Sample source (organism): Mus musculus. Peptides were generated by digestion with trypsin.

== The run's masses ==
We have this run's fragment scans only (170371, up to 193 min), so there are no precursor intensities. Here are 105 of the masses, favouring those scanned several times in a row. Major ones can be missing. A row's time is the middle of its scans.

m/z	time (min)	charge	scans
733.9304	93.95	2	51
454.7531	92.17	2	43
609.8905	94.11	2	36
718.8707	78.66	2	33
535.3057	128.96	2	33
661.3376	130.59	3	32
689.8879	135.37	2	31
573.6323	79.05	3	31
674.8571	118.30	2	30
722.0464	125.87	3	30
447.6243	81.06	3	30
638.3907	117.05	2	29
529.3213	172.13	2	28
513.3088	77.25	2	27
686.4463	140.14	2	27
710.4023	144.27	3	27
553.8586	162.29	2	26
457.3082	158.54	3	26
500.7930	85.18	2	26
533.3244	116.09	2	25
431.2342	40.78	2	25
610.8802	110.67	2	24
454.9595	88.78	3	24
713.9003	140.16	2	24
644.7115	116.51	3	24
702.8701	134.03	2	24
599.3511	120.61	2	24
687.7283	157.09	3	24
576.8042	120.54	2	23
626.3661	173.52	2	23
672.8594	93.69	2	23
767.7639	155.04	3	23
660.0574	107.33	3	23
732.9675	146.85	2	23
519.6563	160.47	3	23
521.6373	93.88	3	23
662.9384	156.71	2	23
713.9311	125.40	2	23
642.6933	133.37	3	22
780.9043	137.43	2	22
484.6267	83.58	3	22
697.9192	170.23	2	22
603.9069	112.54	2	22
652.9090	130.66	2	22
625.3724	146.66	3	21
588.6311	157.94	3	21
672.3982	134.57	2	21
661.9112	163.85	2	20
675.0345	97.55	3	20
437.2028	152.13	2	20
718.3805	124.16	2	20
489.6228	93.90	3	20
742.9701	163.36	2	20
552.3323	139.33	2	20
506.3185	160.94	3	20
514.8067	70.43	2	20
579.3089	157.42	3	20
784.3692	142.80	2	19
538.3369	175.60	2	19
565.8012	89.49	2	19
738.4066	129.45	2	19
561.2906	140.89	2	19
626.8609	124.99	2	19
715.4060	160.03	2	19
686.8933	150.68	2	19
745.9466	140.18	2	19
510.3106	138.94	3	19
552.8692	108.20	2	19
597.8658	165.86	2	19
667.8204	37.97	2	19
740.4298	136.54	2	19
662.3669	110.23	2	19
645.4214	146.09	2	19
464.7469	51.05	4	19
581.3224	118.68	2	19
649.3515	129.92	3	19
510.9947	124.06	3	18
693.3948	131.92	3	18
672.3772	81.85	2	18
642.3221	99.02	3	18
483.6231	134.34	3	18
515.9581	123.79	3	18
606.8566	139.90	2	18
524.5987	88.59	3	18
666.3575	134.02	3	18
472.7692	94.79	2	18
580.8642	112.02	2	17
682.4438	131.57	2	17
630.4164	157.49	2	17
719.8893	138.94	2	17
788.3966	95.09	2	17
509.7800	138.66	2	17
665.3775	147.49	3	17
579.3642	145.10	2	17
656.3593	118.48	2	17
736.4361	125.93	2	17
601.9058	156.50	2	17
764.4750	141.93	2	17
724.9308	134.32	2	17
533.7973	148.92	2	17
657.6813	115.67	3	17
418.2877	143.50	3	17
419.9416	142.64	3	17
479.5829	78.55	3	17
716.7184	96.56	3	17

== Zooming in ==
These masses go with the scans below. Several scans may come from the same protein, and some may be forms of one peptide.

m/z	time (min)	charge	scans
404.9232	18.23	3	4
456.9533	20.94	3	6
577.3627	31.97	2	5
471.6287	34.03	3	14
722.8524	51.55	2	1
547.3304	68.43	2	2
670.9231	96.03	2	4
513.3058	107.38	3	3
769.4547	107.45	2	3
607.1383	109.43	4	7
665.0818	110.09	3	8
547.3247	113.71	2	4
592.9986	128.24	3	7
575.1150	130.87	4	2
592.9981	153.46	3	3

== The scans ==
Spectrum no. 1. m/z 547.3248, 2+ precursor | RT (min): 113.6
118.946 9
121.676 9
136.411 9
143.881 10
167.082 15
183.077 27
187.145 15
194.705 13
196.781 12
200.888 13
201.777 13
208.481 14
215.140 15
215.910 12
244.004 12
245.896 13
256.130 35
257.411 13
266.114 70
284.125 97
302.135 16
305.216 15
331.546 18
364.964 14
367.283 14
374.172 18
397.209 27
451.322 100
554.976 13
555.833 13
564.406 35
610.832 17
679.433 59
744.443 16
Peptide candidates:
1. (+42.01)-GTTLDIK(+304.21), 55%
Source protein: Vacuolar protein sorting-associated protein 26C (Vps26c, O35075), if the peptide is right
Labelled peaks:
451.322  y(1)
564.406  y(2)
679.433  y(3)
302.135  b(3)
183.077  b(2)-H2O
284.125  b(3)-H2O
397.209  b(4)-H2O
187.145  int(TL-CO)
215.140  int(TL)
305.216  tag ion

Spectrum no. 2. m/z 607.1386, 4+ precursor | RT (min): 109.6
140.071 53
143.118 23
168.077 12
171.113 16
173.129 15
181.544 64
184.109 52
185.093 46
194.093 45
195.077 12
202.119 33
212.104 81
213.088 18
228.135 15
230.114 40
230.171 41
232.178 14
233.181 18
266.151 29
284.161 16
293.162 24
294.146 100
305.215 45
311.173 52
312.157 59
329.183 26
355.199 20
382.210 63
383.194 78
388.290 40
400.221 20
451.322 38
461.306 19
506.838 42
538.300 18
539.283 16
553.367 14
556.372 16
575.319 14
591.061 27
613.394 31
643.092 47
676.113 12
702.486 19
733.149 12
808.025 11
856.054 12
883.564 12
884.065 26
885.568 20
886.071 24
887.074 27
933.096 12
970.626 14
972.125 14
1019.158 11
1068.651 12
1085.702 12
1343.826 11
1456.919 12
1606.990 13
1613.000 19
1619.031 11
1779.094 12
Peptide candidates:
1. QTVAVGVIK(+304.21)NVEK(+304.21)K(+304.21), 99%
Source protein: Elongation factor 1-alpha 2 (Eef1a2, P62631)
Labelled peaks:
451.322  y(1)
506.838  y(3)++
556.372  y(4)++
613.394  y(5)++
553.367  y(6)+++
591.061  y(7)+++
643.092  y(9)+++
676.113  y(10)+++
230.114  b(2)
329.183  b(3)
400.221  b(4)
212.104  b(2)-H2O
213.088  b(2)-NH3
311.173  b(3)-H2O
312.157  b(3)-NH3
382.210  b(4)-H2O
383.194  b(4)-NH3
538.300  b(6)-H2O
539.283  b(6)-NH3
202.119  a(2)
143.118  int(VA-CO)
171.113  int(VA)
228.135  int(AVG)
702.486  int(GVIK(+304.21))
305.215  tag ion

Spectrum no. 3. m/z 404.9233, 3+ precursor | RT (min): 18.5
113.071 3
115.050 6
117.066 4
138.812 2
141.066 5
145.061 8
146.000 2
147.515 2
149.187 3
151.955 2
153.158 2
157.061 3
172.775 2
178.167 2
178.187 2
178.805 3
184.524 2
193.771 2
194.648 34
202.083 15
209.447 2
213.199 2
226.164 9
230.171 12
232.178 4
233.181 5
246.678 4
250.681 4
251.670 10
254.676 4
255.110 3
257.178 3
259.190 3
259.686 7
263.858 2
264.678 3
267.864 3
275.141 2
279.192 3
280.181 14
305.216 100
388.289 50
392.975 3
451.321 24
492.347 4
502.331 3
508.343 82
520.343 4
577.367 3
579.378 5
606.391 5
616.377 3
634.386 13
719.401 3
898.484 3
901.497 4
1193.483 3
Peptide candidates:
1. K(+304.21)SGGAGK(+304.21), 50%
Source protein: Elongation factor 1-alpha 2 (Eef1a2, P62631), if the peptide is right
Labelled peaks:
451.321  y(1)
226.164  y(1)++
508.343  y(2)
254.676  y(2)++
579.378  y(3)
520.343  b(2)
577.367  b(3)
634.386  b(4)
502.331  b(2)-H2O
251.670  b(2)-H2O++
280.181  b(3)-H2O++
616.377  b(4)-H2O
492.347  a(2)
606.391  a(4)
202.083  int(SGG)
305.216  tag ion

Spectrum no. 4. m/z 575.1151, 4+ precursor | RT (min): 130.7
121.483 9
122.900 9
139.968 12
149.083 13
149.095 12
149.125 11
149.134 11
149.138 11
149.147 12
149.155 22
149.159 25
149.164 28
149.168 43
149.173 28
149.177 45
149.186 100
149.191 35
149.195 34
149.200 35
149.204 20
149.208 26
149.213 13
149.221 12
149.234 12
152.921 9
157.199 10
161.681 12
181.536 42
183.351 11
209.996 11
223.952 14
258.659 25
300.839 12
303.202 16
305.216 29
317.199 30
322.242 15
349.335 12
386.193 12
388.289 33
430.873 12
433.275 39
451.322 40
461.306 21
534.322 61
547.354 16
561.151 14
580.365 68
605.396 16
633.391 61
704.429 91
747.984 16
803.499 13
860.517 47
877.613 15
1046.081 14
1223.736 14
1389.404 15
Peptide candidates:
1. (+304.21)-QTVAVGVIK(+304.21)NVEK(+304.21), 99%
Source protein: Elongation factor 1-alpha 2 (Eef1a2, P62631)
Labelled peaks:
451.322  y(1)
580.365  y(2)
747.984  y(8)++
433.275  b(1)
534.322  b(2)
633.391  b(3)
704.429  b(4)
803.499  b(5)
860.517  b(6)
605.396  a(3)
305.216  tag ion

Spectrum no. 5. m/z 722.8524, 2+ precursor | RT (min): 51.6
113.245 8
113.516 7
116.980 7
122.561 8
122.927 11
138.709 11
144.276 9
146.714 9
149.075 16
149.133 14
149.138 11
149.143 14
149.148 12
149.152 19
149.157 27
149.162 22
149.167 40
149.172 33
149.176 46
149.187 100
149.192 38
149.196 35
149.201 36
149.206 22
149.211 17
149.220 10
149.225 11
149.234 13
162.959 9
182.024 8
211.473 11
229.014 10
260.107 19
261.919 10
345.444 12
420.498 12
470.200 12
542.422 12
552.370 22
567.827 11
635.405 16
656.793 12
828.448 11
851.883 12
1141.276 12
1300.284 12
Peptide candidates: unidentified

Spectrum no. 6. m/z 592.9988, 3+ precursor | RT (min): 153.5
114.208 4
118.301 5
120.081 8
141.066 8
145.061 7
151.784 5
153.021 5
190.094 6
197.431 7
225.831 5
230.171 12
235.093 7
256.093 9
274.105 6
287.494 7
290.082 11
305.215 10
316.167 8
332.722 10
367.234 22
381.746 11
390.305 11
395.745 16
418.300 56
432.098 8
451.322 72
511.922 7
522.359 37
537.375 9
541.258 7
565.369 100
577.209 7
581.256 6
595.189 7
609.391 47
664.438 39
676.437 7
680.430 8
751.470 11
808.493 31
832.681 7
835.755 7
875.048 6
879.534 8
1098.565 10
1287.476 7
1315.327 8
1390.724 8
Peptide candidates:
1. (+304.21)-LFVSGACDASAK(+304.21), 99%
Source protein: Guanine nucleotide-binding protein G(I)/G(S)/G(T) subunit beta-1 (Gnb1, P62874)
Labelled peaks:
451.322  y(1)
522.359  y(2)
609.391  y(3)
680.430  y(4)
418.300  b(1)
565.369  b(2)
664.438  b(3)
751.470  b(4)
808.493  b(5)
879.534  b(6)
390.305  a(1)
537.375  a(2)
145.061  int(SG)
256.093  int(DAS-H2O)
274.105  int(DAS)
290.082  int(ACD)
120.081  F immonium
305.215  tag ion

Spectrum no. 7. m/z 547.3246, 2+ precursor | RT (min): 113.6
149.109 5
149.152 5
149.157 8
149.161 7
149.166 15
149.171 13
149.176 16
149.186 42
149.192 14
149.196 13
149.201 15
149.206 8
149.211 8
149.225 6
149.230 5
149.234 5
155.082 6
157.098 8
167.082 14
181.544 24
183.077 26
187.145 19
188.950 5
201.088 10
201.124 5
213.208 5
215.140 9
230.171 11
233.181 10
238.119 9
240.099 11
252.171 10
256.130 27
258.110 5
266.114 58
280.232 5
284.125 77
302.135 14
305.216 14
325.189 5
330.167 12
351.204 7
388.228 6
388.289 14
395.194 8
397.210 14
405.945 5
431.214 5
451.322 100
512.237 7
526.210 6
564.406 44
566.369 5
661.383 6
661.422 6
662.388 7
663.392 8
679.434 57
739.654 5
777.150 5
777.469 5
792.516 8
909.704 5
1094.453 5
Peptide candidates:
1. (+42.01)-GTTLDIK(+304.21), 80%
Source protein: Vacuolar protein sorting-associated protein 26C (Vps26c, O35075), if the peptide is right
Labelled peaks:
451.322  y(1)
564.406  y(2)
679.434  y(3)
792.516  y(4)
201.088  b(2)
302.135  b(3)
661.422  y(3)-H2O
183.077  b(2)-H2O
284.125  b(3)-H2O
397.210  b(4)-H2O
512.237  b(5)-H2O
330.167  int(TLD)
431.214  int(TTLD)
305.216  tag ion

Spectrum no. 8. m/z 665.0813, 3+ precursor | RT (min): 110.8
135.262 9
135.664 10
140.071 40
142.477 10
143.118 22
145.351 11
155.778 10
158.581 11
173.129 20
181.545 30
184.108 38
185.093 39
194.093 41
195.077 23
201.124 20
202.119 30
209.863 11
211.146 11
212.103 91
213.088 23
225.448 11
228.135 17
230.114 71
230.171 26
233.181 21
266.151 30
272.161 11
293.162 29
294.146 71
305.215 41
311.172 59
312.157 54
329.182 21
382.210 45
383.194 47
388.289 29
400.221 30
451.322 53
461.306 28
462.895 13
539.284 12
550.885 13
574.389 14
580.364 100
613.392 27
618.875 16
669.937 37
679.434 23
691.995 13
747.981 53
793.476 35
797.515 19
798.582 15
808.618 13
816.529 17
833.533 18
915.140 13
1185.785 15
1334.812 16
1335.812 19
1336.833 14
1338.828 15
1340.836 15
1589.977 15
Against scan 4, the neutral mass is about 304.21 Da lighter. Shared peaks include scan 4's y(1), y(2) and y(8)++. Moved by the same mass: scan 4's b(2) to 230.114, b(3) to 329.182, b(4) to 400.221.
Peptide candidates:
1. QTVAVGVIK(+304.21)NVEK(+304.21), 99%
Source protein: Elongation factor 1-alpha 2 (Eef1a2, P62631)
Labelled peaks:
451.322  y(1)
580.364  y(2)
679.434  y(3)
793.476  y(4)
613.392  y(5)++
669.937  y(6)++
747.981  y(8)++
797.515  y(9)++
230.114  b(2)
329.182  b(3)
400.221  b(4)
212.103  b(2)-H2O
213.088  b(2)-NH3
311.172  b(3)-H2O
312.157  b(3)-NH3
382.210  b(4)-H2O
383.194  b(4)-NH3
539.284  b(6)-NH3
202.119  a(2)
173.129  int(TV-CO)
201.124  int(TV)
228.135  int(AVG)
272.161  int(TVA)
305.215  tag ion

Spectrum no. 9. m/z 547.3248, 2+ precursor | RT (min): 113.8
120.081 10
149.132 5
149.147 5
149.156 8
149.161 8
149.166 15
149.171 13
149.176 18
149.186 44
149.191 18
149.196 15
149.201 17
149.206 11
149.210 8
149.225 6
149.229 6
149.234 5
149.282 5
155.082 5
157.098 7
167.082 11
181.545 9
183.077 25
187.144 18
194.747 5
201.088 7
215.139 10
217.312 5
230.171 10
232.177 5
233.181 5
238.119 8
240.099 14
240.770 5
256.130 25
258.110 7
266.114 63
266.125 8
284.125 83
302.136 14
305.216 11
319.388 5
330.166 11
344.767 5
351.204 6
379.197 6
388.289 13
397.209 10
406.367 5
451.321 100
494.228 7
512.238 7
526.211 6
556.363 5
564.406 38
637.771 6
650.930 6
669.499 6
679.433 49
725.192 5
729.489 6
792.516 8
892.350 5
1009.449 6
Peptide candidates:
1. (+42.01)-GTTLDIK(+304.21), 75%
Source protein: Vacuolar protein sorting-associated protein 26C (Vps26c, O35075), if the peptide is right
Labelled peaks:
451.321  y(1)
564.406  y(2)
679.433  y(3)
792.516  y(4)
201.088  b(2)
302.136  b(3)
183.077  b(2)-H2O
284.125  b(3)-H2O
397.209  b(4)-H2O
512.238  b(5)-H2O
330.166  int(TLD)
305.216  tag ion

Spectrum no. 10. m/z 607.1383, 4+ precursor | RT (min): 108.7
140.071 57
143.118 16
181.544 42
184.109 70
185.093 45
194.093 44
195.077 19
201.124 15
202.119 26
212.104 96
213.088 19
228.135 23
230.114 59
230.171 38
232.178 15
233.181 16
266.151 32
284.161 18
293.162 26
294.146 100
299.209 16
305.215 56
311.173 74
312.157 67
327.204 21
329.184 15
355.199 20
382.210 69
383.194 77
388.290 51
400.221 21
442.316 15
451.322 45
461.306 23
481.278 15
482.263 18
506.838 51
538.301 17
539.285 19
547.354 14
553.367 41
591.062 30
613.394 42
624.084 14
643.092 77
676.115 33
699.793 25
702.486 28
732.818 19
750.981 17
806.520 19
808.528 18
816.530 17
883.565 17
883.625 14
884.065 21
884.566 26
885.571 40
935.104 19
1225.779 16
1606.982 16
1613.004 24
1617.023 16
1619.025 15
The same precursor as scan 2. Recurring here: that scan's b(4), y(1), y(3)++, y(5)++, y(6)+++, y(7)+++, y(9)+++ and y(10)+++.
Peptide candidates:
1. QTVAVGVIK(+304.21)NVEK(+304.21)K(+304.21), 99%
Source protein: Elongation factor 1-alpha 2 (Eef1a2, P62631)
Labelled peaks:
451.322  y(1)
883.625  y(2)
442.316  y(2)++
506.838  y(3)++
1225.779  y(5)
613.394  y(5)++
553.367  y(6)+++
591.062  y(7)+++
624.084  y(8)+++
643.092  y(9)+++
676.115  y(10)+++
699.793  y(11)+++
732.818  y(12)+++
230.114  b(2)
329.184  b(3)
400.221  b(4)
212.104  b(2)-H2O
213.088  b(2)-NH3
311.173  b(3)-H2O
312.157  b(3)-NH3
382.210  b(4)-H2O
383.194  b(4)-NH3
481.278  b(5)-H2O
482.263  b(5)-NH3
538.301  b(6)-H2O
539.285  b(6)-NH3
202.119  a(2)
201.124  int(TV)
228.135  int(AVG)
327.204  int(VAVG)
547.354  int(K(+304.21)N)
702.486  int(GVIK(+304.21))
305.215  tag ion

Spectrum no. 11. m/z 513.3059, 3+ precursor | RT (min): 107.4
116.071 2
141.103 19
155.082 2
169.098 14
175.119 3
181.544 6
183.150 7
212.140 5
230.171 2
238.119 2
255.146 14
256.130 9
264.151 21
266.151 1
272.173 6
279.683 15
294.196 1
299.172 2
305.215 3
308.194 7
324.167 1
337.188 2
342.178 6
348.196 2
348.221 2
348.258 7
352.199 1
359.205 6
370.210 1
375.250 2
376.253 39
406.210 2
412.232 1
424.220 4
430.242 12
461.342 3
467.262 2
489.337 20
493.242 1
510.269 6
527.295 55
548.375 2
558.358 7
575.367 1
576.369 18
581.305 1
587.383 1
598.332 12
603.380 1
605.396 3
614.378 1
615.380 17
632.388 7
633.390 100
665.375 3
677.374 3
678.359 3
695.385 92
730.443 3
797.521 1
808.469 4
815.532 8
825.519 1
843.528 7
Peptide candidates:
1. (+304.21)-AISGPLPAPASPR, 99%
Source protein: WAS/WASL-interacting protein family member 3 (Wipf3, P0C7L0)
Labelled peaks:
175.119  y(1)
272.173  y(2)
359.205  y(3)
430.242  y(4)
527.295  y(5)
264.151  y(5)++
598.332  y(6)
695.385  y(7)
348.196  y(7)++
808.469  y(8)
376.253  b(1)
489.337  b(2)
576.369  b(3)
633.390  b(4)
730.443  b(5)
843.528  b(6)
255.146  y(2)-NH3
342.178  y(3)-NH3
412.232  y(4)-H2O
510.269  y(5)-NH3
581.305  y(6)-NH3
677.374  y(7)-H2O
678.359  y(7)-NH3
558.358  b(3)-H2O
615.380  b(4)-H2O
825.519  b(6)-H2O
348.258  a(1)
461.342  a(2)
548.375  a(3)
605.396  a(4)
815.532  a(6)
141.103  int(PA-CO)
155.082  int(GP)
169.098  int(PA)
238.119  int(PAS-H2O)
256.130  int(PAS)
266.151  int(PAP)
337.188  int(PAPA)
424.220  int(PAPAS)
305.215  tag ion

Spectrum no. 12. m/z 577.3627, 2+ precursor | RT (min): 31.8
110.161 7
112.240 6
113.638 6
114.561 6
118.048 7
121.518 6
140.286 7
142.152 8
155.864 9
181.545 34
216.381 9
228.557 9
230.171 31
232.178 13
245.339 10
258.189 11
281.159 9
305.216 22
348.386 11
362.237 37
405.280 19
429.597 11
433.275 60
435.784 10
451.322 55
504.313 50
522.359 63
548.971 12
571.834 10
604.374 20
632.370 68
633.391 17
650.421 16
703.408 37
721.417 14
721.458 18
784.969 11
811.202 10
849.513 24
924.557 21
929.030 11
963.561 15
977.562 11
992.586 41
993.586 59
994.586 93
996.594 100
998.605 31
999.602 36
Peptide candidates:
1. (+304.21)-GGGGVAK(+304.21), 70%
Source protein: ER membrane associated RNA degradation (Ermard, A0A2I3BPX2), if the peptide is right
Labelled peaks:
451.322  y(1)
522.359  y(2)
362.237  b(1)
632.370  b(5)
703.408  b(6)
604.374  a(5)
305.216  tag ion

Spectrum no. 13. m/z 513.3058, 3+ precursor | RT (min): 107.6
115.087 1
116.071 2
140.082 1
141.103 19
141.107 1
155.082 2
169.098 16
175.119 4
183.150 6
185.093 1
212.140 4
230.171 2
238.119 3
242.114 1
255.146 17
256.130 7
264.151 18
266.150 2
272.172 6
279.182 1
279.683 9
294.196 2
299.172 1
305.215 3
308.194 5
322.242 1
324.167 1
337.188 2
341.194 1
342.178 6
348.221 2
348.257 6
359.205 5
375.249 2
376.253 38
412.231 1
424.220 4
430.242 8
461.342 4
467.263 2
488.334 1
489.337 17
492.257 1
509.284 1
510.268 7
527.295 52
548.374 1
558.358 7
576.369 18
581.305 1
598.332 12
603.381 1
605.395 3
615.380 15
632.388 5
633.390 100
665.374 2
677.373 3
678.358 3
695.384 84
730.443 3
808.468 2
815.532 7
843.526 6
The same precursor as scan 11 and at about the same time. Recurring here: scan 11's y(2), y(3), y(4), y(5), y(5)++, y(6), y(7) and y(8).
Peptide candidates:
1. (+304.21)-AISGPLPAPASPR, 99%
Source protein: WAS/WASL-interacting protein family member 3 (Wipf3, P0C7L0)
Labelled peaks:
175.119  y(1)
272.172  y(2)
359.205  y(3)
430.242  y(4)
527.295  y(5)
264.151  y(5)++
598.332  y(6)
695.384  y(7)
808.468  y(8)
376.253  b(1)
489.337  b(2)
576.369  b(3)
633.390  b(4)
730.443  b(5)
843.526  b(6)
255.146  y(2)-NH3
341.194  y(3)-H2O
342.178  y(3)-NH3
412.231  y(4)-H2O
509.284  y(5)-H2O
510.268  y(5)-NH3
581.305  y(6)-NH3
677.373  y(7)-H2O
678.358  y(7)-NH3
558.358  b(3)-H2O
615.380  b(4)-H2O
348.257  a(1)
461.342  a(2)
548.374  a(3)
605.395  a(4)
815.532  a(6)
141.103  int(PA-CO)
155.082  int(GP)
169.098  int(PA)
185.093  int(SP)
238.119  int(PAS-H2O)
242.114  int(SGP)
256.130  int(PAS)
266.150  int(PAP)
337.188  int(PAPA)
424.220  int(PAPAS)
305.215  tag ion

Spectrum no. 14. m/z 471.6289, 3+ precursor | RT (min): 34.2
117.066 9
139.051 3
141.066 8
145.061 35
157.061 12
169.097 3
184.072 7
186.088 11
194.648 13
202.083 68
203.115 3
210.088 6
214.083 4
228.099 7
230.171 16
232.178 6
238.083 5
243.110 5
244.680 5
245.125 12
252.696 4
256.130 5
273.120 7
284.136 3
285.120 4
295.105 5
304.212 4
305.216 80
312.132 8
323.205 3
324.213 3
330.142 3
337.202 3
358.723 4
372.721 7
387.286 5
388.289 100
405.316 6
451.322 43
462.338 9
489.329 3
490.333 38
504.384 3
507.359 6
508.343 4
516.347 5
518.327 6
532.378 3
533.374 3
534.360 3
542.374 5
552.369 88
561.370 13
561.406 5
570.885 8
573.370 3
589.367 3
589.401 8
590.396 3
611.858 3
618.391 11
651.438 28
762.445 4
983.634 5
Peptide candidates:
1. SGGAGK(+304.21)VTK(+304.21), 99%
Source protein: Elongation factor 1-alpha 2 (Eef1a2, P62631)
Labelled peaks:
451.322  y(1)
552.369  y(2)
651.438  y(3)
542.374  y(4)++
570.885  y(5)++
145.061  b(2)
202.083  b(3)
273.120  b(4)
330.142  b(5)
762.445  b(6)
534.360  y(2)-H2O
533.374  y(4)-H2O++
184.072  b(3)-H2O
312.132  b(5)-H2O
372.721  b(6)-H2O++
117.066  a(2)
245.125  a(4)
186.088  int(GGA)
243.110  int(GGAG)
462.338  int(GK(+304.21)-CO)
490.333  int(GK(+304.21))
504.384  int(K(+304.21)V-CO)
532.378  int(K(+304.21)V)
561.370  int(AGK(+304.21))
589.401  int(GK(+304.21)V)
618.391  int(GAGK(+304.21))
305.216  tag ion

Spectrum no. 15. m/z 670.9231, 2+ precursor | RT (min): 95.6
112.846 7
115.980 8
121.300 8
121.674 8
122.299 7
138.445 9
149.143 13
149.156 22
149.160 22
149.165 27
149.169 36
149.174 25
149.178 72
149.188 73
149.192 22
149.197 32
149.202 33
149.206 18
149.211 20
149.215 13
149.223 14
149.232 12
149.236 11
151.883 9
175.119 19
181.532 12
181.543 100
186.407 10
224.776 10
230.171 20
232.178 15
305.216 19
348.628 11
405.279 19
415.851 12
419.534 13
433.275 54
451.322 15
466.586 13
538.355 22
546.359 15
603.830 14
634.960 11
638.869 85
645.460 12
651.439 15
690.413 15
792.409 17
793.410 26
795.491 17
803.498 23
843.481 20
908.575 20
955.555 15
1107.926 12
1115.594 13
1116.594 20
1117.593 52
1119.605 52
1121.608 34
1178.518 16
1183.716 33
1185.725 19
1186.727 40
Peptide candidates:
1. (+304.21)-QLGSLSK(+304.21), 90%
Source protein: Actin-binding protein WASF2 (Wasf2, Q8BH43)
Labelled peaks:
451.322  y(1)
538.355  y(2)
651.439  y(3)
795.491  y(5)
908.575  y(6)
433.275  b(1)
546.359  b(2)
690.413  b(4)
803.498  b(5)
405.279  a(1)
305.216  tag ion

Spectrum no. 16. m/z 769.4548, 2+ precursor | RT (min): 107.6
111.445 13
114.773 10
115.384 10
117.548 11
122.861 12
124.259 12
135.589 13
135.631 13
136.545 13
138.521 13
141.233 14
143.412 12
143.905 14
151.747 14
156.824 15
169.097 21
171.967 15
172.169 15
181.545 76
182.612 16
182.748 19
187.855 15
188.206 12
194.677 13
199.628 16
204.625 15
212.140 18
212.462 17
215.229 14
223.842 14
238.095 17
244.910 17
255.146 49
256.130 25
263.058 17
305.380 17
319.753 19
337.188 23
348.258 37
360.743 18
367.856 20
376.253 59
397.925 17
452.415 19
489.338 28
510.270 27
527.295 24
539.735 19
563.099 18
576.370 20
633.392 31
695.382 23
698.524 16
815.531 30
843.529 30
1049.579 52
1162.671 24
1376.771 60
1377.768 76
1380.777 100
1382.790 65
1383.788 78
The same neutral mass as scan 13, in a different charge state and at about the same time. Recurring here: scan 13's b(1), b(2), b(3), b(4), b(6), y(5) and y(7).
Peptide candidates:
1. (+304.21)-AISGPLPAPASPR, 99%
Source protein: WAS/WASL-interacting protein family member 3 (Wipf3, P0C7L0)
Labelled peaks:
527.295  y(5)
695.382  y(7)
1049.579  y(11)
1162.671  y(12)
376.253  b(1)
489.338  b(2)
576.370  b(3)
633.392  b(4)
843.529  b(6)
255.146  y(2)-NH3
510.270  y(5)-NH3
348.258  a(1)
815.531  a(6)
256.130  int(PAS)
337.188  int(PAPA)

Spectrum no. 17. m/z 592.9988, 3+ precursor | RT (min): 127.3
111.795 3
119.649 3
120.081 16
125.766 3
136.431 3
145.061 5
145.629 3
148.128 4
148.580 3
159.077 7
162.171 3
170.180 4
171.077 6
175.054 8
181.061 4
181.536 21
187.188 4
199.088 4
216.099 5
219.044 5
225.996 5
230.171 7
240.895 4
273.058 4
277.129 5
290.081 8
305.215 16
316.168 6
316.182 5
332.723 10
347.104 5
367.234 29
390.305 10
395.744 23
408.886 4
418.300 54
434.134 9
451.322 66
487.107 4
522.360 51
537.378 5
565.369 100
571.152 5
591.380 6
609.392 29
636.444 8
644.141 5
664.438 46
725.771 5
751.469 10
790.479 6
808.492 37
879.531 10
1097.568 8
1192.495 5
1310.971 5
The same precursor as scan 6, but 26 min earlier. The peaks in common include that scan's b(2), b(3), b(4), b(5), b(6), y(1), y(2) and y(3).
Peptide candidates:
1. (+304.21)-LFVSGACDASAK(+304.21), 99%
Source protein: Guanine nucleotide-binding protein G(I)/G(S)/G(T) subunit beta-1 (Gnb1, P62874)
Labelled peaks:
451.322  y(1)
522.360  y(2)
609.392  y(3)
418.300  b(1)
565.369  b(2)
664.438  b(3)
751.469  b(4)
808.492  b(5)
879.531  b(6)
1097.568  b(8)
591.380  y(3)-H2O
790.479  b(5)-H2O
390.305  a(1)
537.378  a(2)
636.444  a(3)
145.061  int(SG)
159.077  int(AS)
175.054  int(AC)
216.099  int(SGA)
219.044  int(CD)
290.081  int(ACD)
347.104  int(GACD)
120.081  F immonium
305.215  tag ion

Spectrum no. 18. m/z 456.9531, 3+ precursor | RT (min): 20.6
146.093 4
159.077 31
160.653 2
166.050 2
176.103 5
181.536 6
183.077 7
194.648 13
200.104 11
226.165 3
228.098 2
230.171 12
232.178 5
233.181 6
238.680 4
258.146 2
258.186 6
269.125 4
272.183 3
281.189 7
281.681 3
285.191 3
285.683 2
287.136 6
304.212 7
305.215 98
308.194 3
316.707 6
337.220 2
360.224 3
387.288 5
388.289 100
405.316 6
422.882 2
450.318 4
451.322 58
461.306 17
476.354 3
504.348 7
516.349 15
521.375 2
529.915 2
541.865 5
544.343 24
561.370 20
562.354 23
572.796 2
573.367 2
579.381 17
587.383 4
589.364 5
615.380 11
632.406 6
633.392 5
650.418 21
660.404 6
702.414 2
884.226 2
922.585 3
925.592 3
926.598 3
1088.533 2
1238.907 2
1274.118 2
Peptide candidates:
1. SAQK(+304.21)AQK(+304.21), 99%
Source protein: Elongation factor 1-alpha 2 (Eef1a2, P62631) (or a close relative)
Labelled peaks:
451.322  y(1)
226.165  y(1)++
579.381  y(2)
650.418  y(3)
541.865  y(4)++
159.077  b(2)
287.136  b(3)
360.224  b(4)++
561.370  y(2)-H2O
562.354  y(2)-NH3
281.681  y(2)-NH3++
632.406  y(3)-H2O
633.392  y(3)-NH3
269.125  b(3)-H2O
702.414  b(4)-NH3
305.215  tag ion

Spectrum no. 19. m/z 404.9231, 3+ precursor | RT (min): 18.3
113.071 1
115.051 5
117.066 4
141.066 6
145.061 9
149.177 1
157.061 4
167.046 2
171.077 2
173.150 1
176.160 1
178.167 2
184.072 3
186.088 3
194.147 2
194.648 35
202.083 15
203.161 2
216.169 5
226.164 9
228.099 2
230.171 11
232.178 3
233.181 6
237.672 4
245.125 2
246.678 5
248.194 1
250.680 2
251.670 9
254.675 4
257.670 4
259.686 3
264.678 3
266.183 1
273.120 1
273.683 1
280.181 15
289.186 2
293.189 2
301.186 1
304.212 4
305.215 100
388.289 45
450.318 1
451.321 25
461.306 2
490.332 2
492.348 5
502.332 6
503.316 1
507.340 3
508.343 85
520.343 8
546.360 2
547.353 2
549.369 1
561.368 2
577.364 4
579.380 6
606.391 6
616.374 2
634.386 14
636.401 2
Peptide candidates:
1. K(+304.21)SGGAGK(+304.21), 45%
2. (+304.21)-KSGGAGK(+304.21), 15%
Source protein: Elongation factor 1-alpha 2 (Eef1a2, P62631), if the peptide is right
Labelled peaks (top candidate):
451.321  y(1)
226.164  y(1)++
508.343  y(2)
254.675  y(2)++
579.380  y(3)
636.401  y(4)
520.343  b(2)
577.364  b(3)
289.186  b(3)++
634.386  b(4)
490.332  y(2)-H2O
561.368  y(3)-H2O
502.332  b(2)-H2O
503.316  b(2)-NH3
251.670  b(2)-H2O++
280.181  b(3)-H2O++
616.374  b(4)-H2O
492.348  a(2)
549.369  a(3)
606.391  a(4)
184.072  int(SGG-H2O)
186.088  int(GGA)
202.083  int(SGG)
273.120  int(SGGA)
305.215  tag ion

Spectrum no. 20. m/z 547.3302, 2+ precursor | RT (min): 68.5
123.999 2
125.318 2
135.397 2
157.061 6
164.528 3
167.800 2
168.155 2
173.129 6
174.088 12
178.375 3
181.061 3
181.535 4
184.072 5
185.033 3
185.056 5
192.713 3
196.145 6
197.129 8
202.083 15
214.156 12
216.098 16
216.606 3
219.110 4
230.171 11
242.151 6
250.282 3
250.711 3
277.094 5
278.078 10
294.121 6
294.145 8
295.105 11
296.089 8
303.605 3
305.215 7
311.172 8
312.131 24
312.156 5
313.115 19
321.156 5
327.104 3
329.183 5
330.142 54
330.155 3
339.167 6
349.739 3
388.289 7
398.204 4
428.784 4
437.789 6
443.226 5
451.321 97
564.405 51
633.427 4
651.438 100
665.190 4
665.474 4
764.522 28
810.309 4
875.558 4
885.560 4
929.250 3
Peptide candidates:
1. NSQLSLK(+304.21), 98%
Source protein: WAS/WASL-interacting protein family member 3 (Wipf3, P0C7L0) (or a close relative)
Labelled peaks:
451.321  y(1)
564.405  y(2)
651.438  y(3)
764.522  y(4)
202.083  b(2)
330.142  b(3)
443.226  b(4)
633.427  y(3)-H2O
875.558  y(5)-NH3
437.789  y(5)-H2O++
184.072  b(2)-H2O
185.056  b(2)-NH3
312.131  b(3)-H2O
313.115  b(3)-NH3
174.088  a(2)
214.156  int(QL-CO)
216.098  int(SQ)
242.151  int(QL)
311.172  int(SQL-H2O)
329.183  int(SQL)
305.215  tag ion

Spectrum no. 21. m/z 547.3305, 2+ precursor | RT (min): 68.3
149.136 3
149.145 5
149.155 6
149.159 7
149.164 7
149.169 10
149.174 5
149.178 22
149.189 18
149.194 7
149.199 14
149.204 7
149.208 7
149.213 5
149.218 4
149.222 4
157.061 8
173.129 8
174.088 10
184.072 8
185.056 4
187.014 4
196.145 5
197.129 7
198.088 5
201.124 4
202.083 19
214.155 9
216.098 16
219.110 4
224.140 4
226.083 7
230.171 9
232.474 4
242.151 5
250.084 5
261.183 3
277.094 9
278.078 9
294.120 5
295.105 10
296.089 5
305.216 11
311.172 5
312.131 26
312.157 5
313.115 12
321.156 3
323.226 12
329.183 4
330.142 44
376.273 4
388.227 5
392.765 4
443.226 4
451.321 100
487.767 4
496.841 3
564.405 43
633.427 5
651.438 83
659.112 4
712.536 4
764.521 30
The same precursor as scan 20 and at about the same time. Recurring here: scan 20's b(2), b(3), b(4), y(1), y(2), y(3) and y(4).
Peptide candidates:
1. NSQLSLK(+304.21), 98%
Source protein: WAS/WASL-interacting protein family member 3 (Wipf3, P0C7L0) (or a close relative)
Labelled peaks:
451.321  y(1)
564.405  y(2)
651.438  y(3)
764.521  y(4)
202.083  b(2)
330.142  b(3)
443.226  b(4)
633.427  y(3)-H2O
184.072  b(2)-H2O
185.056  b(2)-NH3
312.131  b(3)-H2O
313.115  b(3)-NH3
174.088  a(2)
173.129  int(LS-CO)
198.088  int(SQ-H2O)
201.124  int(LS)
214.155  int(QL-CO)
216.098  int(SQ)
242.151  int(QL)
311.172  int(SQL-H2O)
329.183  int(SQL)
305.216  tag ion

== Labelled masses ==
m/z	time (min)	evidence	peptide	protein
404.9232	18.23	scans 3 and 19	K(+304.21)SGGAGK(+304.21) (only a guess)	Eef1a2, if the peptide is right
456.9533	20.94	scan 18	SAQK(+304.21)AQK(+304.21)	Eef1a2 (or a close relative)
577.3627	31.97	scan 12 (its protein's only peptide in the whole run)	(+304.21)-GGGGVAK(+304.21) (uncertain)	Ermard, if the peptide is right (rests on one peptide)
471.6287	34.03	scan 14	SGGAGK(+304.21)VTK(+304.21)	Eef1a2
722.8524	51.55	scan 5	unassigned	-
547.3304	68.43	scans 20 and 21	NSQLSLK(+304.21)	Wipf3 (or a close relative)
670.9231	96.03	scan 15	(+304.21)-QLGSLSK(+304.21)	Wasf2
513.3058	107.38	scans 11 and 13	(+304.21)-AISGPLPAPASPR	Wipf3
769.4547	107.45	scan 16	(+304.21)-AISGPLPAPASPR	Wipf3
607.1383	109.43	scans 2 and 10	QTVAVGVIK(+304.21)NVEK(+304.21)K(+304.21)	Eef1a2
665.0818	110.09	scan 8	QTVAVGVIK(+304.21)NVEK(+304.21)	Eef1a2
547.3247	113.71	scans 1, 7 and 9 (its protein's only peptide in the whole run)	(+42.01)-GTTLDIK(+304.21) (uncertain)	Vps26c, if the peptide is right (rests on one peptide)
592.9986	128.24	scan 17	(+304.21)-LFVSGACDASAK(+304.21)	Gnb1
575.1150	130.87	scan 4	(+304.21)-QTVAVGVIK(+304.21)NVEK(+304.21)	Eef1a2
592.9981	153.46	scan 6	(+304.21)-LFVSGACDASAK(+304.21)	Gnb1

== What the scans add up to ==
- Scans 2, 4, 8, 10, 14 and 18: 4 peptides of Elongation factor 1-alpha 2 (Eef1a2, P62631). These scans cover residues 431-460 of its 463 residues. 1 of the peptides could also come from a close relative. Scans 3 and 19 may belong here too.
- Scans 11, 13, 16, 20 and 21: 2 peptides of WAS/WASL-interacting protein family member 3 (Wipf3, P0C7L0). These scans cover residues 151-163 and 474-480 of its 485 residues. 1 of the peptides could also come from a close relative.